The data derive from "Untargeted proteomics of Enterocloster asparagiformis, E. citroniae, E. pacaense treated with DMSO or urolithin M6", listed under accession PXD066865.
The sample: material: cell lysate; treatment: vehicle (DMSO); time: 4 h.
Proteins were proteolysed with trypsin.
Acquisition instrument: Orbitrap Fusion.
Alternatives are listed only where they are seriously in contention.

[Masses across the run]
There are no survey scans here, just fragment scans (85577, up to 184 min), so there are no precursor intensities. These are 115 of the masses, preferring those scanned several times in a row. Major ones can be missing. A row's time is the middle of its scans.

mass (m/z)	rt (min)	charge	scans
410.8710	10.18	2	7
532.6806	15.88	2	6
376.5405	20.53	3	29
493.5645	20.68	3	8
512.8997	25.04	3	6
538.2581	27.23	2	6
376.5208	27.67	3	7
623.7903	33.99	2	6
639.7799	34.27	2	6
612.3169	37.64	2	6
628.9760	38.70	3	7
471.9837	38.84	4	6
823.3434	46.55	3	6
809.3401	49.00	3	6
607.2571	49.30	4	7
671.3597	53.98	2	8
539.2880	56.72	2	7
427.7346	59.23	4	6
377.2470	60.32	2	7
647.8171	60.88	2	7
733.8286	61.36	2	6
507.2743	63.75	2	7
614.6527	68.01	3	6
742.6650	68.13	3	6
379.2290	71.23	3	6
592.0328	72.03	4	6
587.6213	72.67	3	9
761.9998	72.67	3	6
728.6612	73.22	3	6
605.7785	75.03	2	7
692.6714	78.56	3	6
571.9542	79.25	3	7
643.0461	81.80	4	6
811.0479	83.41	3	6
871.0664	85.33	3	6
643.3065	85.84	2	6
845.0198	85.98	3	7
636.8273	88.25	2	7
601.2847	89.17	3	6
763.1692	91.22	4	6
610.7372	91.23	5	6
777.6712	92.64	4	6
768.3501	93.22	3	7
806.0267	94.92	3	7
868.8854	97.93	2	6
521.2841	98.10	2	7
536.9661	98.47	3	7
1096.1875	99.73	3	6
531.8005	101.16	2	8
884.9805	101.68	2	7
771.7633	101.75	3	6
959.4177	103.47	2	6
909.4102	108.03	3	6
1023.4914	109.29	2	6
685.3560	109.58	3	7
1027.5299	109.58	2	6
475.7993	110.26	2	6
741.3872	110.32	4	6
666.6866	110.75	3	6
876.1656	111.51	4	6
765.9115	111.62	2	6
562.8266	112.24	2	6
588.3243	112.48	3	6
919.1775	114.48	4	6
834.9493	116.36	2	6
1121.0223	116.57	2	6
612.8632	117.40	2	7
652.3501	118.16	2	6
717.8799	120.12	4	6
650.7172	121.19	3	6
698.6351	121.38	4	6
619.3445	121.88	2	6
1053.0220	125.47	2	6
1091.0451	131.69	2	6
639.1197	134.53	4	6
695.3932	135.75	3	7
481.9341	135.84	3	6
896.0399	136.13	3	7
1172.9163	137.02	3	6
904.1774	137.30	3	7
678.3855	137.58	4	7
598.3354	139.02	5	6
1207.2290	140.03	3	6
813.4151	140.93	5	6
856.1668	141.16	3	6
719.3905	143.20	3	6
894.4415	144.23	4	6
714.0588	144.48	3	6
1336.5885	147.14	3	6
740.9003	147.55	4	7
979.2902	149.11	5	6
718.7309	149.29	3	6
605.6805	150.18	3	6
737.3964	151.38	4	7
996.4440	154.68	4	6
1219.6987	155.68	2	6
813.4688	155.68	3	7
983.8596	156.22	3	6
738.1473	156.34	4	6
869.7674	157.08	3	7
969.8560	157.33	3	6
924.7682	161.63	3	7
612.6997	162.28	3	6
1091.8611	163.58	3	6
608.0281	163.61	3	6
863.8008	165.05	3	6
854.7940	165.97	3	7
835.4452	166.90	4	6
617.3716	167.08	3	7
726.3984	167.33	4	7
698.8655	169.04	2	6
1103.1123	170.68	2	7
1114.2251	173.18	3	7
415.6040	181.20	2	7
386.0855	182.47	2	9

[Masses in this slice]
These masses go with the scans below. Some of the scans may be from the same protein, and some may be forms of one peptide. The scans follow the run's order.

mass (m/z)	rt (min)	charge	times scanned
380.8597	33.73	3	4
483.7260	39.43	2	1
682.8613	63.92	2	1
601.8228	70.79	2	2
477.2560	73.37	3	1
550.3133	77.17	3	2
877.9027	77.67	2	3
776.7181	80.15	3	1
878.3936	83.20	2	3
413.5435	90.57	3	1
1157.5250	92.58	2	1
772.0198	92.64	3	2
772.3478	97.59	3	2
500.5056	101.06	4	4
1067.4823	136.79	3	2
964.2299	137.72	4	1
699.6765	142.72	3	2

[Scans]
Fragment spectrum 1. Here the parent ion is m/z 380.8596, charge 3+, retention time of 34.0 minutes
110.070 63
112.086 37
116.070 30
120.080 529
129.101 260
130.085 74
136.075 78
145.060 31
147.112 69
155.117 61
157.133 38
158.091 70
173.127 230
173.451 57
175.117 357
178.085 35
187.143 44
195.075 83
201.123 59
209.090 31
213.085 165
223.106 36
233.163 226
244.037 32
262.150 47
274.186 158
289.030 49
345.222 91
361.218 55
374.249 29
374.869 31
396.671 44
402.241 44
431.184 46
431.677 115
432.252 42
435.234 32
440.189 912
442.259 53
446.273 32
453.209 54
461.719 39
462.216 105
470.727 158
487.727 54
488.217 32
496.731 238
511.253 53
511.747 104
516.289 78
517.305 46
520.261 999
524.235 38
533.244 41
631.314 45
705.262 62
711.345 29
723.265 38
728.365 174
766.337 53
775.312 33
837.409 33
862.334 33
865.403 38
Annotation: nothing assigned
First choice: unassigned

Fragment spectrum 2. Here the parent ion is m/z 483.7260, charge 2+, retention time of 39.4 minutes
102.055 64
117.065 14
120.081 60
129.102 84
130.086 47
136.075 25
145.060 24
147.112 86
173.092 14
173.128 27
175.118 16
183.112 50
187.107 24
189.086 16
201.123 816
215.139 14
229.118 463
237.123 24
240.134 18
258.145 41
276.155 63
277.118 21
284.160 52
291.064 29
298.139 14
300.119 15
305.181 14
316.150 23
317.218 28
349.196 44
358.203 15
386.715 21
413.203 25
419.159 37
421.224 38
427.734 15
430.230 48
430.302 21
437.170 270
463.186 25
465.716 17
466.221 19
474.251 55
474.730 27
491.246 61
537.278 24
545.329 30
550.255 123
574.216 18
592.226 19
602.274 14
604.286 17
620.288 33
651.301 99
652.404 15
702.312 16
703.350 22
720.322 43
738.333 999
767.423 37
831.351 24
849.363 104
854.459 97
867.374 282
Annotation: 102.06 is imm E, 129.10 is y1-H2O, 130.09 is y1-NH3, 147.11 is y1, 189.09 is internal-ST, 201.12 is a2, 215.14 is internal-TI, 229.12 is b2, 258.15 is y2-H2O, 276.16 is y2, 291.06 is internal-C[+58.0055]E, 298.14 is b3-H2O, 316.15 is b3, 419.16 is y3-H2O, 437.17 is y3, 463.19 is internal-STIC[+58.0055], 550.26 is y4, 651.30 is y5, 720.32 is y6-H2O, 738.33 is y6, 849.36 is y7-H2O, 867.37 is y7
First choice: VESTIC[+58.0055]EK (90%)
From: DUF3798 domain-containing protein (CLOSTASPAR_02143, C0CYR6, [Clostridium] asparagiforme)

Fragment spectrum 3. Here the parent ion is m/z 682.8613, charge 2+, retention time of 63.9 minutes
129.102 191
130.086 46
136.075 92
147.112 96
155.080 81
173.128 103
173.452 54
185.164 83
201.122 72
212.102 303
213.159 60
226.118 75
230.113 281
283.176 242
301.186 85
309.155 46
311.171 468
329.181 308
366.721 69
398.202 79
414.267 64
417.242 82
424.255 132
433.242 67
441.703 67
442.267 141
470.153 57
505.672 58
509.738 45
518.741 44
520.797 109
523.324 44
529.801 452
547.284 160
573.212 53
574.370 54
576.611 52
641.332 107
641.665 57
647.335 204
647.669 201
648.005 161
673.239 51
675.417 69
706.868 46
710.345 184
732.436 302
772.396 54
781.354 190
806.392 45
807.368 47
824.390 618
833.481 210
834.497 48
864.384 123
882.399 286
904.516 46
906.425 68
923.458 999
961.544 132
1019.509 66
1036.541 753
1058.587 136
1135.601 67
Annotation: 129.10 is y1-H2O, 130.09 is y1-NH3, 136.08 is imm Y, 147.11 is y1, 185.16 is internal-VI-CO, 201.12 is y2-NH3, 212.10 is b3-H2O, 213.16 is internal-VI, 230.11 is b3, 301.19 is a4, 311.17 is b4-H2O, 329.18 is b4, 424.26 is b5-H2O, 433.24 is y5, 442.27 is b5, 523.32 is b6-H2O, 547.28 is y6, 710.35 is y7, 807.37 is y8-NH3, 824.39 is y8, 906.43 is y9-NH3, 923.46 is y9, 1019.51 is y10-NH3, 1036.54 is y10, 1135.60 is y11
First choice: GATVIVNYNGSAAK (99%)
From: 3-oxoacyl-[acyl-carrier-protein] reductase (fabG, A0A3E2V8W5, Enterocloster citroniae)

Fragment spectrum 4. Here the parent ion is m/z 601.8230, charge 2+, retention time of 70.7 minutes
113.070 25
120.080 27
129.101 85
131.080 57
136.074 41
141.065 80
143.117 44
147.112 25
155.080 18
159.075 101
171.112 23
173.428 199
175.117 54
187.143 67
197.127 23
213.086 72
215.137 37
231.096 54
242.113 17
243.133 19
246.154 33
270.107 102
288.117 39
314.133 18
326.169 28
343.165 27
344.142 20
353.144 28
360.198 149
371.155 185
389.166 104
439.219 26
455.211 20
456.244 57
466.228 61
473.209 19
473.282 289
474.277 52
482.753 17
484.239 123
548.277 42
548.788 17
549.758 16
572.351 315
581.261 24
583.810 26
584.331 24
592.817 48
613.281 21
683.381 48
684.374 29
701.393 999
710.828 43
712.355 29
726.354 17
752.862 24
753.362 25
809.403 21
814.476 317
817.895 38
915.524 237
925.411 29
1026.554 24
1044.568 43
Annotation: 131.08 is a2, 141.07 is b2-H2O, 159.08 is b2, 175.12 is y1, 187.14 is internal-TI-CO, 197.13 is internal-TI-H2O, 213.09 is internal-TE-H2O, 215.14 is internal-TI, 231.10 is internal-TE, 243.13 is internal-IE, 246.15 is y2, 270.11 is b3-H2O, 288.12 is b3, 360.20 is y3, 371.16 is b4-H2O, 389.17 is b4, 456.24 is internal-EVIN, 473.28 is y4, 484.24 is b5-H2O, 572.35 is y5, 592.82 is parent-H2O 2+, 613.28 is b6-H2O, 683.38 is y6-H2O, 701.39 is y6, 712.36 is b7-H2O, 814.48 is y7, 915.52 is y8, 1026.55 is y9-H2O, 1044.57 is y9
First choice: GTETIEVINAR (99%)
From: Guanylate kinase (gmk, A0A3E2VHT4, Enterocloster citroniae)

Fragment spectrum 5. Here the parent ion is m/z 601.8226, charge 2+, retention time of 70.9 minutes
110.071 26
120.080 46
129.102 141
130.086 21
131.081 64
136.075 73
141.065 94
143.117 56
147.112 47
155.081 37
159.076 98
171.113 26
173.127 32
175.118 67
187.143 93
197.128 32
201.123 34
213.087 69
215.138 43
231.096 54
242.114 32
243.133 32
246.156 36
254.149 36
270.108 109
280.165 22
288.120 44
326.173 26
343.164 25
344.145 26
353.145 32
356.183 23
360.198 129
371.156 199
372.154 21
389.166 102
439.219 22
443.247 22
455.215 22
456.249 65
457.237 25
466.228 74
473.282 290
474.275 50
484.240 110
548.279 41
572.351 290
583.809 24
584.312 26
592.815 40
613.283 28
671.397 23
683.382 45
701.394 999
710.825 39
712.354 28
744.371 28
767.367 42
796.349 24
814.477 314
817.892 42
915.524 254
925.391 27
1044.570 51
The same precursor as scan 4 and at about the same time. The peaks in common include scan 4's y2, y3, y4, y5, y6, y7, y8 and y9.
Annotation: 131.08 is a2, 141.07 is b2-H2O, 159.08 is b2, 175.12 is y1, 187.14 is internal-TI-CO, 197.13 is internal-TI-H2O, 213.09 is internal-TE-H2O, 215.14 is internal-TI, 231.10 is internal-TE, 243.13 is internal-IE, 246.16 is y2, 270.11 is b3-H2O, 288.12 is b3, 360.20 is y3, 371.16 is b4-H2O, 389.17 is b4, 443.25 is internal-TIEV, 473.28 is y4, 484.24 is b5-H2O, 572.35 is y5, 592.82 is parent-H2O 2+, 613.28 is b6-H2O, 683.38 is y6-H2O, 701.39 is y6, 712.35 is b7-H2O, 814.48 is y7, 915.52 is y8, 1044.57 is y9
First choice: GTETIEVINAR (99%)
From: Guanylate kinase (gmk, A0A3E2VHT4, Enterocloster citroniae)

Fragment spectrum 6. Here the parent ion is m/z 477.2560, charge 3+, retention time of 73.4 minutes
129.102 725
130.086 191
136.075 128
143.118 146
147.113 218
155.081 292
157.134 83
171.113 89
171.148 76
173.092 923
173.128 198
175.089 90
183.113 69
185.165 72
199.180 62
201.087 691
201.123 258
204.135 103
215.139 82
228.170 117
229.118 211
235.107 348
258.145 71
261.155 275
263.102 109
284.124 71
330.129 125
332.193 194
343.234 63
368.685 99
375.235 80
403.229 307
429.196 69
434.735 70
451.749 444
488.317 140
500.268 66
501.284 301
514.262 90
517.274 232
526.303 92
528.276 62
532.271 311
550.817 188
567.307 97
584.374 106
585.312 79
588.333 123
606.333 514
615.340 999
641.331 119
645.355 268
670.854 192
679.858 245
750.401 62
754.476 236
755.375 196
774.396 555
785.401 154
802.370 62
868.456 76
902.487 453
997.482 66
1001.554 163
Annotation: 129.10 is y1-H2O, 130.09 is y1-NH3, 147.11 is y1, 173.09 is a2, 201.09 is b2, 201.12 is internal-EV-CO, 204.14 is y2, 228.17 is internal-VK, 229.12 is internal-EV, 258.15 is internal-KE, 261.16 is y3, 330.13 is b3, 332.19 is y4, 403.23 is y5, 429.20 is b4, 451.75 is y9 2+, 500.27 is internal-KEIE, 501.28 is y10 2+, 514.26 is b9 2+, 532.27 is y6, 550.82 is y11 2+, 585.31 is b11 2+, 606.33 is y12-H2O 2+, 615.34 is y12 2+, 645.36 is y7, 670.85 is y13-H2O 2+, 679.86 is y13 2+, 774.40 is y8, 785.40 is b7, 902.49 is y9, 1001.55 is y10
First choice: AEEVVKEIEAAGGK (99%)
From: 3-oxoacyl-[acyl-carrier-protein] reductase (fabG, A0A3E2V8W5, Enterocloster citroniae)

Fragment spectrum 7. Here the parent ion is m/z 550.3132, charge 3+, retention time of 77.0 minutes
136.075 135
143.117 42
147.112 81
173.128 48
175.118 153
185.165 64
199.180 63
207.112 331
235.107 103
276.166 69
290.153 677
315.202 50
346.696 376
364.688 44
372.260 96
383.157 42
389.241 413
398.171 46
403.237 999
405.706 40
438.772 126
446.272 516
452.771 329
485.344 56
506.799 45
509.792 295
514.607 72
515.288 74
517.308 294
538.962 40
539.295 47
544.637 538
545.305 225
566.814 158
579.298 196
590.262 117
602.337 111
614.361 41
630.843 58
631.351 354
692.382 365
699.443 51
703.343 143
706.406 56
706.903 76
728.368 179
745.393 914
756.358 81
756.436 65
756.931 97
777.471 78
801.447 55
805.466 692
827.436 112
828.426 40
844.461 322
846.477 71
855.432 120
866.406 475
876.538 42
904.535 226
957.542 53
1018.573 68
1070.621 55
Annotation: 175.12 is y1, 276.17 is y2, 290.15 is b5 2+, 346.70 is b6 2+, 364.69 is y7-NH3 2+, 403.24 is b7 2+, 446.27 is y4, 452.77 is b8 2+, 509.79 is b9 2+, 517.31 is y5, 544.64 is parent-NH3 3+, 566.81 is b10 2+, 579.30 is b5, 602.34 is b11 2+, 630.84 is b12 2+, 631.35 is y6, 692.38 is b6, 728.37 is y7-NH3, 745.39 is y7, 756.44 is y14 2+, 756.93 is y14 2+ iso1, 777.47 is a7, 805.47 is b7, 827.44 is y8-NH3, 844.46 is y8, 876.54 is a8, 904.54 is b8, 957.54 is y9, 1018.57 is b9, 1070.62 is y10
First choice: HGRLDILVNNAGITR (99%)
From: 3-oxoacyl-[acyl-carrier-protein] reductase (fabG, A0A3E2V8W5, Enterocloster citroniae)

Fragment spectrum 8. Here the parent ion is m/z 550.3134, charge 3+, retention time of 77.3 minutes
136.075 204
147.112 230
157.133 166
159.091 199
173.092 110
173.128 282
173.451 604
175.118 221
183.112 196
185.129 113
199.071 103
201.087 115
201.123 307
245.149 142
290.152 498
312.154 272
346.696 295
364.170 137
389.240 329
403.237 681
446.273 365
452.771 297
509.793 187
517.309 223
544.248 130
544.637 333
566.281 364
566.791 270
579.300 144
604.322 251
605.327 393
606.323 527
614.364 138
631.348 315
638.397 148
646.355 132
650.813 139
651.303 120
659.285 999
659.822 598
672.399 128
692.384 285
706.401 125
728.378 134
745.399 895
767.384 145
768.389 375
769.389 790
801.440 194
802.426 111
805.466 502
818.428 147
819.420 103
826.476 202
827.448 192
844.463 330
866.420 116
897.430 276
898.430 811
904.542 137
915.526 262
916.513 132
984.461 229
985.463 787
Same precursor as scan 7 and at about the same time. Shared peaks include that scan's b8 2+, b9 2+, y1, y4, y5, y6, y7 and y8.
Annotation: 175.12 is y1, 290.15 is b5 2+, 346.70 is b6 2+, 403.24 is b7 2+, 446.27 is y4, 452.77 is b8 2+, 509.79 is b9 2+, 517.31 is y5, 544.64 is parent-NH3 3+, 579.30 is b5, 631.35 is y6, 692.38 is b6, 745.40 is y7, 805.47 is b7, 844.46 is y8, 904.54 is b8
First choice: HGRLDILVNNAGITR (99%)
From: 3-oxoacyl-[acyl-carrier-protein] reductase (fabG, A0A3E2V8W5, Enterocloster citroniae)

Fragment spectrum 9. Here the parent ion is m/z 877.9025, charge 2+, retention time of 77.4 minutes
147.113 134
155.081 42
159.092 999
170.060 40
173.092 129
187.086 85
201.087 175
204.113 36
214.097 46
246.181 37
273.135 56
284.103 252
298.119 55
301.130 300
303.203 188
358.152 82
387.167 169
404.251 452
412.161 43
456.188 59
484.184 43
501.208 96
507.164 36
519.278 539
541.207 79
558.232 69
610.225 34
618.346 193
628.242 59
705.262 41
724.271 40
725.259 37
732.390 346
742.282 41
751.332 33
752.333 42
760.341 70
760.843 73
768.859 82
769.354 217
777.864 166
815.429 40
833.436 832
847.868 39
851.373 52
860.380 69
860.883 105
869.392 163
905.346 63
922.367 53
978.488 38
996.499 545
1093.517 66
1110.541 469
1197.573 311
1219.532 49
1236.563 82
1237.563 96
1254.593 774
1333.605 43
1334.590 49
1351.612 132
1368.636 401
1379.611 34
Annotation: 147.11 is y1, 159.09 is imm W, 173.09 is a2, 201.09 is b2, 246.18 is y2, 273.14 is internal-WN-CO, 301.13 is internal-WN, 303.20 is y3, 358.15 is internal-WNG, 387.17 is b3, 404.25 is y4, 484.18 is b4-NH3, 501.21 is b4, 519.28 is y5, 541.21 is b5-NH3, 558.23 is b5, 618.35 is y6, 628.24 is b6-NH3, 732.39 is y7, 742.28 is b7-NH3, 768.86 is y14-H2O 2+, 769.35 is y14-NH3 2+, 777.86 is y14 2+, 815.43 is y8-H2O, 833.44 is y8, 869.39 is parent-NH3 2+, 905.35 is b8-NH3, 922.37 is b8, 978.49 is y9-H2O, 996.50 is y9, 1093.52 is y10-NH3, 1110.54 is y10, 1197.57 is y11, 1237.56 is y12-NH3, 1254.59 is y12, 1351.61 is y13-NH3, 1368.64 is y13
First choice: AEWNGSNYTNVDTGVK (99%)
From: DUF3798 domain-containing protein (CLOSTASPAR_02143, C0CYR6, [Clostridium] asparagiforme)

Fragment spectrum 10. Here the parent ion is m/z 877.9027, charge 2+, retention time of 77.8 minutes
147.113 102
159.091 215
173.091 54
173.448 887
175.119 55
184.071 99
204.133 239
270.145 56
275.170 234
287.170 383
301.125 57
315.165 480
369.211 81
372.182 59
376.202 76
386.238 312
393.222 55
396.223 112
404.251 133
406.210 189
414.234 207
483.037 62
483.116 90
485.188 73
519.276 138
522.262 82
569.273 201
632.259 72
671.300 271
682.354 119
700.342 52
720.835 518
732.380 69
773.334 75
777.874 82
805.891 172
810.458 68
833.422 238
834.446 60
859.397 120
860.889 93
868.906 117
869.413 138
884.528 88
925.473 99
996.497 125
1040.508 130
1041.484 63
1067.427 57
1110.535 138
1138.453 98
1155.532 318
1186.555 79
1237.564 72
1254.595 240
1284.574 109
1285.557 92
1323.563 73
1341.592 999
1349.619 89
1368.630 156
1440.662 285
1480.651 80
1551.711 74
Same precursor as scan 9 and at about the same time. Shared peaks include scan 9's y5, y7, y8, y9, y10, y12, y13 and y14 2+.
Annotation: 147.11 is y1, 159.09 is imm W, 173.09 is a2, 386.24 is y4-H2O, 404.25 is y4, 519.28 is y5, 732.38 is y7, 777.87 is y14 2+, 833.42 is y8, 868.91 is parent-H2O 2+, 869.41 is parent-H2O 2+ iso1, 996.50 is y9, 1110.54 is y10, 1237.56 is y12-NH3, 1254.60 is y12, 1368.63 is y13
First choice: AEWNGSNYTNVDTGVK (99%)
From: DUF3798 domain-containing protein (CLOSTASPAR_02143, C0CYR6, [Clostridium] asparagiforme)
Apparently also in the isolation window: GSGLVGEDDDKLYMAGK (2+, m/z 877.92): 204.13 is y2, 275.17 is y3, 315.17 is b4, 406.21 is y4, 414.23 is b5, 569.27 is y5, 682.35 is y6, 925.47 is y8, 1040.51 is y9, 1155.53 is y10, 1186.56 is b12, 1284.57 is y11, 1341.59 is y12, 1349.62 is b13, 1440.66 is y13, 1480.65 is b14

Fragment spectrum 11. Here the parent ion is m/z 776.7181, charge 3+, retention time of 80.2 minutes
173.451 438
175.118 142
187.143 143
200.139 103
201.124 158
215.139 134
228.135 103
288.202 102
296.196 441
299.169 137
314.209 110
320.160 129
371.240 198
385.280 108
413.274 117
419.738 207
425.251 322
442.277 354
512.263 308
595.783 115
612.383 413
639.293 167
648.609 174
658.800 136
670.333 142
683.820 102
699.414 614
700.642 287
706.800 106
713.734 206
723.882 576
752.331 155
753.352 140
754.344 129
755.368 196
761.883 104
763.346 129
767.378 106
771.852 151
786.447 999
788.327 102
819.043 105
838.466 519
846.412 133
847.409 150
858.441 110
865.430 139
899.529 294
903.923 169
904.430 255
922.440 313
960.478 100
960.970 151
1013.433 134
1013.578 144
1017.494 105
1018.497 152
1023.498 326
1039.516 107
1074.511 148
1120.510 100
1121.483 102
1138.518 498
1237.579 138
Annotation: 175.12 is y1, 320.16 is b3, 371.24 is y3, 425.25 is y4-NH3, 442.28 is y4, 612.38 is y6, 670.33 is y19 3+, 699.41 is y7, 706.80 is b13-NH3 2+, 763.35 is b14-NH3 2+, 771.85 is b14 2+, 786.45 is y8, 899.53 is y9, 1013.58 is y10
First choice: GVYVAHC[+58.0055]PQSNTNLSSGIAPVR (90%)
From: Putative guanine deaminase (CLOSTASPAR_00613, C0CUG4, [Clostridium] asparagiforme)

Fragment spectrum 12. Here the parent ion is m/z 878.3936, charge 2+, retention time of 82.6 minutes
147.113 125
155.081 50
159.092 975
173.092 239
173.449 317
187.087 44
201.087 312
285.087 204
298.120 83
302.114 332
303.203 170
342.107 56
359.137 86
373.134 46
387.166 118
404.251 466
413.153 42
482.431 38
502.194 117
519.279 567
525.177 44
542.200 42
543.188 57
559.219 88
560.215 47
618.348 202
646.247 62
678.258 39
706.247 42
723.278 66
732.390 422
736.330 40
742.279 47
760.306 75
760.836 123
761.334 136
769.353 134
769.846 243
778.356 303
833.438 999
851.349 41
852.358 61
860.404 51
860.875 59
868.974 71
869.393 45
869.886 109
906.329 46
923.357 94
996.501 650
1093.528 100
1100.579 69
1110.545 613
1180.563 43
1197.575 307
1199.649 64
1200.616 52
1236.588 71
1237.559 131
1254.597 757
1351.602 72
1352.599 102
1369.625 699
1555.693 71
Against scan 10, this peptide measures about 0.98 Da heavier. The peaks in common include that scan's y1, y4, y5, y7, y8, y9, y10 and y12. Moved by the same mass, divided by the ion's charge: that scan's y13 to 1369.63, y14 2+ to 778.36.
Annotation: 147.11 is y1, 159.09 is imm W, 173.09 is a2, 201.09 is b2, 302.11 is internal-WN[+0.9840], 303.20 is y3, 359.14 is internal-WN[+0.9840]G, 387.17 is b3, 404.25 is y4, 502.19 is b4, 519.28 is y5, 559.22 is b5, 618.35 is y6, 646.25 is b6, 732.39 is y7, 742.28 is b7-H2O, 769.35 is y14-H2O 2+, 769.85 is y14-NH3 2+, 778.36 is y14 2+, 833.44 is y8, 869.39 is parent-H2O 2+, 869.89 is parent-NH3 2+, 906.33 is b8-NH3, 923.36 is b8, 996.50 is y9, 1093.53 is y10-NH3, 1110.55 is y10, 1197.58 is y11, 1236.59 is y12-H2O, 1254.60 is y12, 1352.60 is y13-NH3, 1369.63 is y13, 1555.69 is y14
First choice: AEWN[+0.9840]GSNYTNVDTGVK (99%)
From: DUF3798 domain-containing protein (CLOSTASPAR_02143, C0CYR6, [Clostridium] asparagiforme)

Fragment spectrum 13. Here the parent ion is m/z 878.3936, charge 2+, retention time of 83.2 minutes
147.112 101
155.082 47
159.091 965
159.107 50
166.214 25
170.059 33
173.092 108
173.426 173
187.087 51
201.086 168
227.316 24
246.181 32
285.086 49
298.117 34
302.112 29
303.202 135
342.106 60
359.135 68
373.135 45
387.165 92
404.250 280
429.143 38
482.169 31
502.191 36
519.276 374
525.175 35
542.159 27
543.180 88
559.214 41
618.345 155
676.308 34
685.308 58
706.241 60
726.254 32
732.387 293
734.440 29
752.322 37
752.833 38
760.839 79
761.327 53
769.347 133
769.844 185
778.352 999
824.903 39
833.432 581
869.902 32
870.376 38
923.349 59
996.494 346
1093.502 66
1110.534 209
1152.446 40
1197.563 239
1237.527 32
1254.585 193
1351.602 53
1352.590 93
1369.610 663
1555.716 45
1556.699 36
The same precursor as scan 12. Recurring here: scan 12's y7, y8, y9, y10, y11, y12, y13 and y14 2+.
Annotation: 147.11 is y1, 159.09 is imm W, 173.09 is a2, 201.09 is b2, 246.18 is y2, 302.11 is internal-WN[+0.9840], 303.20 is y3, 359.14 is internal-WN[+0.9840]G, 387.17 is b3, 404.25 is y4, 502.19 is b4, 519.28 is y5, 559.21 is b5, 618.35 is y6, 676.31 is y13-H2O 2+, 685.31 is y13 2+, 732.39 is y7, 769.35 is y14-H2O 2+, 769.84 is y14-NH3 2+, 778.35 is y14 2+, 833.43 is y8, 923.35 is b8, 996.49 is y9, 1093.50 is y10-NH3, 1110.53 is y10, 1197.56 is y11, 1254.59 is y12, 1351.60 is y13-H2O, 1352.59 is y13-NH3, 1369.61 is y13
First choice: AEWN[+0.9840]GSNYTNVDTGVK (99%)
From: DUF3798 domain-containing protein (CLOSTASPAR_02143, C0CYR6, [Clostridium] asparagiforme)

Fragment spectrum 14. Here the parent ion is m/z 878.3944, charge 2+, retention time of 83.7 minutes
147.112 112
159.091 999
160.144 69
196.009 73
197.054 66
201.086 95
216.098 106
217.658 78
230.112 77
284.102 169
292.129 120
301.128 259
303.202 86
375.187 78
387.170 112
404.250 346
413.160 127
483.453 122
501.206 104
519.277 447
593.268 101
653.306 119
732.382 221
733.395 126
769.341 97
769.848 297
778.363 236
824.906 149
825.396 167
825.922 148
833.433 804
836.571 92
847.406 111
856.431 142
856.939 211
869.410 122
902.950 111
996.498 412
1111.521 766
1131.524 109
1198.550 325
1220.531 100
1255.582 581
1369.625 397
The same precursor as scan 12. A modification may sit on another residue here, which would move the fragments between the two sites. The peaks in common include that scan's y3, y4, y5, y7, y8, y9, y13 and y14 2+.
Annotation: 147.11 is y1, 159.09 is imm W, 201.09 is b2, 216.10 is internal-TN, 301.13 is internal-WN, 303.20 is y3, 387.17 is b3, 404.25 is y4, 501.21 is b4, 519.28 is y5, 732.38 is y7, 769.34 is y14-H2O 2+, 769.85 is y14-NH3 2+, 778.36 is y14 2+, 833.43 is y8, 996.50 is y9, 1111.52 is y10, 1198.55 is y11, 1255.58 is y12, 1369.63 is y13
First choice: AEWNGSN[+0.9840]YTNVDTGVK (99%)
From: DUF3798 domain-containing protein (CLOSTASPAR_02143, C0CYR6, [Clostridium] asparagiforme)

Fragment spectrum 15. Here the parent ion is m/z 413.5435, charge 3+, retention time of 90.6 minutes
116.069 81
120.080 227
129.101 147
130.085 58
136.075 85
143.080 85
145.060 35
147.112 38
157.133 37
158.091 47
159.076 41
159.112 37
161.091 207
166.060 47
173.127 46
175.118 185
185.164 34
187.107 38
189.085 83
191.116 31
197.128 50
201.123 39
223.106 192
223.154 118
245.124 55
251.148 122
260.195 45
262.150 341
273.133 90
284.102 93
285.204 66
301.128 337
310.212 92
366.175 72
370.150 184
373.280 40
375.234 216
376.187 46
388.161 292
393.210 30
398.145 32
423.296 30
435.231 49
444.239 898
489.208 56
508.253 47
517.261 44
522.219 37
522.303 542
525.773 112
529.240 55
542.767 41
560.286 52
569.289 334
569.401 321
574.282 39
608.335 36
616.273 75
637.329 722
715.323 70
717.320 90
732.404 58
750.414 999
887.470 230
Annotation: 120.08 is imm F, 136.08 is imm Y, 158.09 is y1-NH3, 161.09 is a2, 173.13 is internal-LS-CO, 175.12 is y1, 189.09 is b2, 201.12 is internal-LS, 223.15 is internal-HL-CO, 245.12 is y2-NH3, 251.15 is internal-HL, 262.15 is y2, 273.13 is internal-YH-CO, 301.13 is internal-YH, 366.18 is internal-HLD, 370.15 is internal-SYH-H2O, 375.23 is y3, 376.19 is internal-LDF, 388.16 is internal-SYH, 435.23 is y7-H2O 2+, 444.24 is y7 2+, 489.21 is b4, 517.26 is y8-NH3 2+, 522.30 is y4, 525.77 is y8 2+, 529.24 is internal-YHLD, 560.29 is y9-H2O 2+, 569.29 is y9 2+, 637.33 is y5, 717.32 is b6, 732.40 is y6-H2O, 750.41 is y6, 887.47 is y7
First choice: TSYHLDFLSR (99%)
From: Guanylate kinase (gmk, A0A3E2VHT4, Enterocloster citroniae)

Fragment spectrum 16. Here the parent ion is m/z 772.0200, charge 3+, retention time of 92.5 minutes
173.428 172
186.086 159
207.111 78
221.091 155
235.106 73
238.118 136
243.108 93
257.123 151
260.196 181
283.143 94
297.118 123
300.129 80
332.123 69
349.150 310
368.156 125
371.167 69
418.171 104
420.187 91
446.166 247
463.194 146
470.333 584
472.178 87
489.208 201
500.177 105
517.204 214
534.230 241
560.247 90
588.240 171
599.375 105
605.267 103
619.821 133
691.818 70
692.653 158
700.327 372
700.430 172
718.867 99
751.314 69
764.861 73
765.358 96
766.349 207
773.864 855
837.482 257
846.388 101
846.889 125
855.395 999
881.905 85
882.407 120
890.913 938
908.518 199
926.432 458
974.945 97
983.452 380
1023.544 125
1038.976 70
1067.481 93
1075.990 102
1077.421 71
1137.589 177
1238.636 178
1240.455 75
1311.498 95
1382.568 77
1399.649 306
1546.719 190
Annotation: 186.09 is internal-GQ, 207.11 is internal-AY-CO, 221.09 is b2, 235.11 is internal-AY, 243.11 is internal-QN, 257.12 is internal-NAA, 260.20 is y2, 300.13 is internal-GQN, 332.12 is b3-NH3, 349.15 is b3, 368.16 is internal-HTE, 371.17 is internal-GQNA, 420.19 is internal-NAAY, 446.17 is b4-NH3, 463.19 is b4, 470.33 is y4, 517.20 is b5-NH3, 534.23 is b5, 588.24 is b6-NH3, 599.38 is y5, 605.27 is b6, 619.82 is y11 2+, 691.82 is y12-NH3 2+, 700.33 is y12 2+, 700.43 is y6, 764.86 is y13-H2O 2+, 765.36 is y13-H2O 2+ iso1, 766.35 is parent-NH3 3+, 773.86 is y13 2+, 837.48 is y7, 846.39 is y14-H2O 2+, 846.89 is y14-NH3 2+, 855.40 is y14 2+, 881.91 is y15-H2O 2+, 882.41 is y15-NH3 2+, 890.91 is y15 2+, 908.52 is y8, 926.43 is y16 2+, 974.95 is y17-NH3 2+, 983.45 is y17 2+, 1023.54 is y9, 1038.98 is y18-NH3 2+, 1067.48 is y19-NH3 2+, 1075.99 is y19 2+, 1137.59 is y10, 1238.64 is y11, 1399.65 is y12, 1546.72 is y13
First choice: YGQNAAYFC[+58.0055]TNDAHTEPLLK (90%)
From: DUF3798 domain-containing protein (CLOSTASPAR_02143, C0CYR6, [Clostridium] asparagiforme)

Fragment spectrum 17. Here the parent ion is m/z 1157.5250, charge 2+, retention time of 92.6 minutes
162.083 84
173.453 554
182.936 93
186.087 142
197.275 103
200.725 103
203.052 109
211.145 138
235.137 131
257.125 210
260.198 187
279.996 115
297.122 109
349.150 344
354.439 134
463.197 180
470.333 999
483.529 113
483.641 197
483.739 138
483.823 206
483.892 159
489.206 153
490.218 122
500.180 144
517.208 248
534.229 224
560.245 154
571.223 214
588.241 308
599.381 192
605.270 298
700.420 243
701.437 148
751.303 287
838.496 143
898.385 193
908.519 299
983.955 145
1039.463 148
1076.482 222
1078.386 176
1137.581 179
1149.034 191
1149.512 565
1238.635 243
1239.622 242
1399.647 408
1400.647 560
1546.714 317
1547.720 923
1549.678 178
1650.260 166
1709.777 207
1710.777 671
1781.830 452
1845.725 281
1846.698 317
Same neutral mass as scan 16, in a different charge state and at about the same time. The peaks in common include that scan's y4, y5, y6, y8, y10, y11, y12 and y13.
Annotation: 257.13 is internal-NAA, 260.20 is y2, 349.15 is b3, 463.20 is b4, 470.33 is y4, 517.21 is b5-NH3, 534.23 is b5, 588.24 is b6-NH3, 599.38 is y5, 605.27 is b6, 700.42 is y6, 751.30 is b7-NH3, 898.39 is b8-NH3, 908.52 is y8, 1137.58 is y10, 1238.64 is y11, 1399.65 is y12, 1400.65 is y12 iso1, 1546.71 is y13, 1709.78 is y14
First choice: YGQNAAYFC[+58.0055]TNDAHTEPLLK (90%)
From: DUF3798 domain-containing protein (CLOSTASPAR_02143, C0CYR6, [Clostridium] asparagiforme)

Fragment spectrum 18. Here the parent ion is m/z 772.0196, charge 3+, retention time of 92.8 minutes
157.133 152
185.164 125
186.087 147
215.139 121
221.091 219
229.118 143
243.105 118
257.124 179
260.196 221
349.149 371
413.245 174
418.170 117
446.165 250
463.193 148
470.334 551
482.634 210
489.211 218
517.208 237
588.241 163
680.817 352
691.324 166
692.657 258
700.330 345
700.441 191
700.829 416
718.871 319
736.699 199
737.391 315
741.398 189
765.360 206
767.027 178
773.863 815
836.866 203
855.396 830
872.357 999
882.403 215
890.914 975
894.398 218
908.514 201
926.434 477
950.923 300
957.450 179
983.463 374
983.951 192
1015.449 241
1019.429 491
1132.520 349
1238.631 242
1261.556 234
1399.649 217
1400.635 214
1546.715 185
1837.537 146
Same precursor as scan 16 and at about the same time. Recurring here: that scan's y12, y12 2+, y13, y13 2+, y14 2+, y15 2+, y16 2+ and y17 2+.
Annotation: 186.09 is internal-GQ, 221.09 is b2, 257.12 is internal-NAA, 260.20 is y2, 349.15 is b3, 446.17 is b4-NH3, 463.19 is b4, 470.33 is y4, 517.21 is b5-NH3, 588.24 is b6-NH3, 691.32 is y12-H2O 2+, 700.33 is y12 2+, 700.83 is y12 2+ iso1, 765.36 is y13-NH3 2+, 773.86 is y13 2+, 855.40 is y14 2+, 882.40 is y15-NH3 2+, 890.91 is y15 2+, 908.51 is y8, 926.43 is y16 2+, 983.46 is y17 2+, 1019.43 is b18-NH3 2+, 1238.63 is y11, 1399.65 is y12, 1546.72 is y13
First choice: YGQNAAYFC[+58.0055]TNDAHTEPLLK (90%)
From: DUF3798 domain-containing protein (CLOSTASPAR_02143, C0CYR6, [Clostridium] asparagiforme)

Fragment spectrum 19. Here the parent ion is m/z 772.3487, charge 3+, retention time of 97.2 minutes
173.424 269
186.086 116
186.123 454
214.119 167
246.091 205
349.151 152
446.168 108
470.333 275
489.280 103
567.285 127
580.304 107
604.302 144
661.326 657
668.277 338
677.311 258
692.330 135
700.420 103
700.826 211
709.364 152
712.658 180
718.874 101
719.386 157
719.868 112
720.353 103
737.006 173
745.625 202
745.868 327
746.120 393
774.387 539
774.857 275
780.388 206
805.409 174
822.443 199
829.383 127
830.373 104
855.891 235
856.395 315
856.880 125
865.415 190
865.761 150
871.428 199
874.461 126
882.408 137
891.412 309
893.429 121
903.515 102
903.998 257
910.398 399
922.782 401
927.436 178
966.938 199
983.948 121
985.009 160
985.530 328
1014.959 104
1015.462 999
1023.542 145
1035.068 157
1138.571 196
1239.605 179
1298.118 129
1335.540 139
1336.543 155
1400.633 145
Compared with scan 16, the neutral mass is about 0.99 Da heavier. Recurring here: that scan's b3, y4, y6 and y9. Moved by the same mass, divided by the ion's charge: scan 16's y10 to 1138.57, y11 to 1239.61, y12 to 1400.63, y12 2+ to 700.83, y14 2+ to 855.89.
Annotation: 349.15 is b3, 446.17 is b4-NH3, 470.33 is y4, 700.42 is y6, 700.83 is y12 2+, 855.89 is y14 2+, 856.40 is y14 2+ iso1, 882.41 is y15-H2O 2+, 891.41 is y15 2+, 983.95 is y17 2+, 1023.54 is y9, 1138.57 is y10, 1239.61 is y11, 1400.63 is y12
First choice: YGQNAAYFC[+58.0055]TN[+0.9840]DAHTEPLLK (90%)
From: DUF3798 domain-containing protein (CLOSTASPAR_02143, C0CYR6, [Clostridium] asparagiforme)

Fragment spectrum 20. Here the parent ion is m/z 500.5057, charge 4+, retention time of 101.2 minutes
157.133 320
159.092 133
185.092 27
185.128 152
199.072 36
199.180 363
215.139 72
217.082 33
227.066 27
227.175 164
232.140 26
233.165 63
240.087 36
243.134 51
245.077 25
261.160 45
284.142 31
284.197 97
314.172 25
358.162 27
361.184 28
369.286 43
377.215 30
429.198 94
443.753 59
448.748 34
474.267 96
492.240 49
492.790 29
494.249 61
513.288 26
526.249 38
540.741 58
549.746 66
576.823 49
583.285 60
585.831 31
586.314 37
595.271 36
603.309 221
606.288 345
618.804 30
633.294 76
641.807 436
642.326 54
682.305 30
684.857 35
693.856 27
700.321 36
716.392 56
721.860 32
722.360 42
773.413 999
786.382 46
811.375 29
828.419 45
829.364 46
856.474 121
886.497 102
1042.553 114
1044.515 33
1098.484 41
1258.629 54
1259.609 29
Annotation: nothing assigned
First choice: no peptide assigned

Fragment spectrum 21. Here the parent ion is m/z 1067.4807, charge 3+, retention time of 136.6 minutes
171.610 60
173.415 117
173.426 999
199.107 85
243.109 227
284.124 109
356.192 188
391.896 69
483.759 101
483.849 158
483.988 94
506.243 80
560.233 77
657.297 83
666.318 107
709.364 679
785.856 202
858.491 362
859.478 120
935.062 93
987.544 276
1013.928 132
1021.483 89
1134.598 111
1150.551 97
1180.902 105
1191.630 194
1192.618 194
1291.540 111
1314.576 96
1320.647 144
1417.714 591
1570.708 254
Annotation: nothing assigned
First choice: unknown

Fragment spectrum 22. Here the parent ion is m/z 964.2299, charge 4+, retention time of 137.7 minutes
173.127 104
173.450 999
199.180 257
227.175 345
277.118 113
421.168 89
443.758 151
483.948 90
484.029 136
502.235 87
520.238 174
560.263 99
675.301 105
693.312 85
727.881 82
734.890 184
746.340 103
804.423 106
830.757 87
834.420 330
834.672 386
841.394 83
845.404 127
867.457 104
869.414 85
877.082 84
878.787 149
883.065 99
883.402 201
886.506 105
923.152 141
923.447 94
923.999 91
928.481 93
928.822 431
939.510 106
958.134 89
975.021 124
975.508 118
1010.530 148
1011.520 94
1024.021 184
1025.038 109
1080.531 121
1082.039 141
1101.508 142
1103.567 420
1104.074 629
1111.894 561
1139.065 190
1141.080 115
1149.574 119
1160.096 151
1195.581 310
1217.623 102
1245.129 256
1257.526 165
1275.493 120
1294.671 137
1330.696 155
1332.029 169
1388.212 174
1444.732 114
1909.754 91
Annotation: 421.17 is internal-GSFE, 443.76 is y7 2+, 502.24 is b5-H2O, 520.24 is b5, 675.30 is internal-PGYELD, 734.89 is y12 2+, 867.46 is y14 2+, 886.51 is y7, 924.00 is y15 2+, 1024.02 is y17 2+, 1111.89 is y29 3+, 1139.07 is y19 2+, 1195.58 is y20 2+, 1245.13 is y21 2+, 1294.67 is y22 2+
First choice: VGSFEPGYELDAVVLDDAELQHPQELDLAERLER isolated at M+1 (90%)
From: Putative guanine deaminase (CLOSTASPAR_00613, C0CUG4, [Clostridium] asparagiforme)

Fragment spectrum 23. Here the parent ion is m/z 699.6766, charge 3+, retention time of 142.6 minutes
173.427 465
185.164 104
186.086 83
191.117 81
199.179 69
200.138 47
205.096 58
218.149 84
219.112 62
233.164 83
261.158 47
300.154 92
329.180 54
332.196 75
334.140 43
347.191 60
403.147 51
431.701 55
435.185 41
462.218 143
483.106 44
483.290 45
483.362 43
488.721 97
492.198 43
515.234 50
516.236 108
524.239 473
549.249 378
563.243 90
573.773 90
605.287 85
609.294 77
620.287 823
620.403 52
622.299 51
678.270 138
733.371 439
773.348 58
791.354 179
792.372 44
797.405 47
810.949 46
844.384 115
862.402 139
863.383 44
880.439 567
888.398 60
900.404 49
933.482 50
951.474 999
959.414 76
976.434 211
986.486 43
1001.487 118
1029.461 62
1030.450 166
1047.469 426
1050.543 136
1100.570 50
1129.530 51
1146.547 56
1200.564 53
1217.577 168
Annotation: 186.09 is internal-AN, 191.12 is internal-AF-CO, 200.14 is y2-H2O, 205.10 is b2, 218.15 is y2, 219.11 is internal-AF, 233.16 is internal-FL-CO, 261.16 is internal-FL, 300.15 is internal-DIA, 329.18 is y3-H2O, 332.20 is internal-AFL, 334.14 is b3, 347.19 is y3, 403.15 is internal-ASDE, 435.19 is b4, 462.22 is y4, 549.25 is y5, 563.24 is b5, 620.29 is y6, 678.27 is b6, 733.37 is y7, 773.35 is b7-H2O, 791.35 is b7, 844.38 is b8-H2O, 880.44 is y8, 951.47 is y9, 959.41 is b9-NH3, 976.43 is b9, 1029.46 is b10-H2O, 1030.45 is b10-NH3, 1047.47 is b10, 1050.54 is y10, 1146.55 is b11, 1217.58 is b12
First choice: FGETQDIANAVAFLASDEAK (95%)
From: 3-oxoacyl-[acyl-carrier-protein] reductase (fabG, A0A3E2V8W5, Enterocloster citroniae)

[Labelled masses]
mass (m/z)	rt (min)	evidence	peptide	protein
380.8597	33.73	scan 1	unknown	-
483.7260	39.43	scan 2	VESTIC[+58.0055]EK	DUF3798 domain-containing protein (C0CYR6)
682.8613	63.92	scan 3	GATVIVNYNGSAAK	fabG
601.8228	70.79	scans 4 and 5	GTETIEVINAR	gmk
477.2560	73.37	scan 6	AEEVVKEIEAAGGK	fabG
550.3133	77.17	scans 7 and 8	HGRLDILVNNAGITR	fabG
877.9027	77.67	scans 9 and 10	AEWNGSNYTNVDTGVK	DUF3798 domain-containing protein (C0CYR6)
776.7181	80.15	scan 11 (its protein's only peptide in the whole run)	GVYVAHC[+58.0055]PQSNTNLSSGIAPVR	Putative guanine deaminase (C0CUG4) (rests on one peptide)
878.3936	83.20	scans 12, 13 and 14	AEWN[+0.9840]GSNYTNVDTGVK	DUF3798 domain-containing protein (C0CYR6)
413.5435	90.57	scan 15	TSYHLDFLSR	gmk
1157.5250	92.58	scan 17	YGQNAAYFC[+58.0055]TNDAHTEPLLK	DUF3798 domain-containing protein (C0CYR6)
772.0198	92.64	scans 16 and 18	YGQNAAYFC[+58.0055]TNDAHTEPLLK	DUF3798 domain-containing protein (C0CYR6)
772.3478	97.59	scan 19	YGQNAAYFC[+58.0055]TN[+0.9840]DAHTEPLLK	DUF3798 domain-containing protein (C0CYR6)
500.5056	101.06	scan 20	unknown	-
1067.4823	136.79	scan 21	unknown	-
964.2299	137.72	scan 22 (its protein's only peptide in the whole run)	VGSFEPGYELDAVVLDDAELQHPQELDLAERLER isolated at M+1	Putative guanine deaminase (C0CUG4) (rests on one peptide)
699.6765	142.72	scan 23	FGETQDIANAVAFLASDEAK	fabG

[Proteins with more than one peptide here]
- Scans 2, 9, 10, 12, 13, 14, 16, 17, 18 and 19: 3 peptides of DUF3798 domain-containing protein (CLOSTASPAR_02143, C0CYR6, [Clostridium] asparagiforme). These scans cover residues 92-111, 154-161 and 213-228 of its 264 residues.
- Scans 3, 6, 7, 8 and 23: 4 peptides of 3-oxoacyl-[acyl-carrier-protein] reductase (fabG, A0A3E2V8W5, Enterocloster citroniae). These scans cover residues 28-55, 80-94 and 212-231 of its 246 residues.
- Scans 4, 5 and 15: 2 peptides of Guanylate kinase (gmk, A0A3E2VHT4, Enterocloster citroniae). These scans cover residues 138-148 and 189-198 of its 209 residues.
- Scans 11 and 22: 2 peptides of Putative guanine deaminase (CLOSTASPAR_00613, C0CUG4, [Clostridium] asparagiforme). These scans cover residues 290-311 and 379-412 of its 433 residues.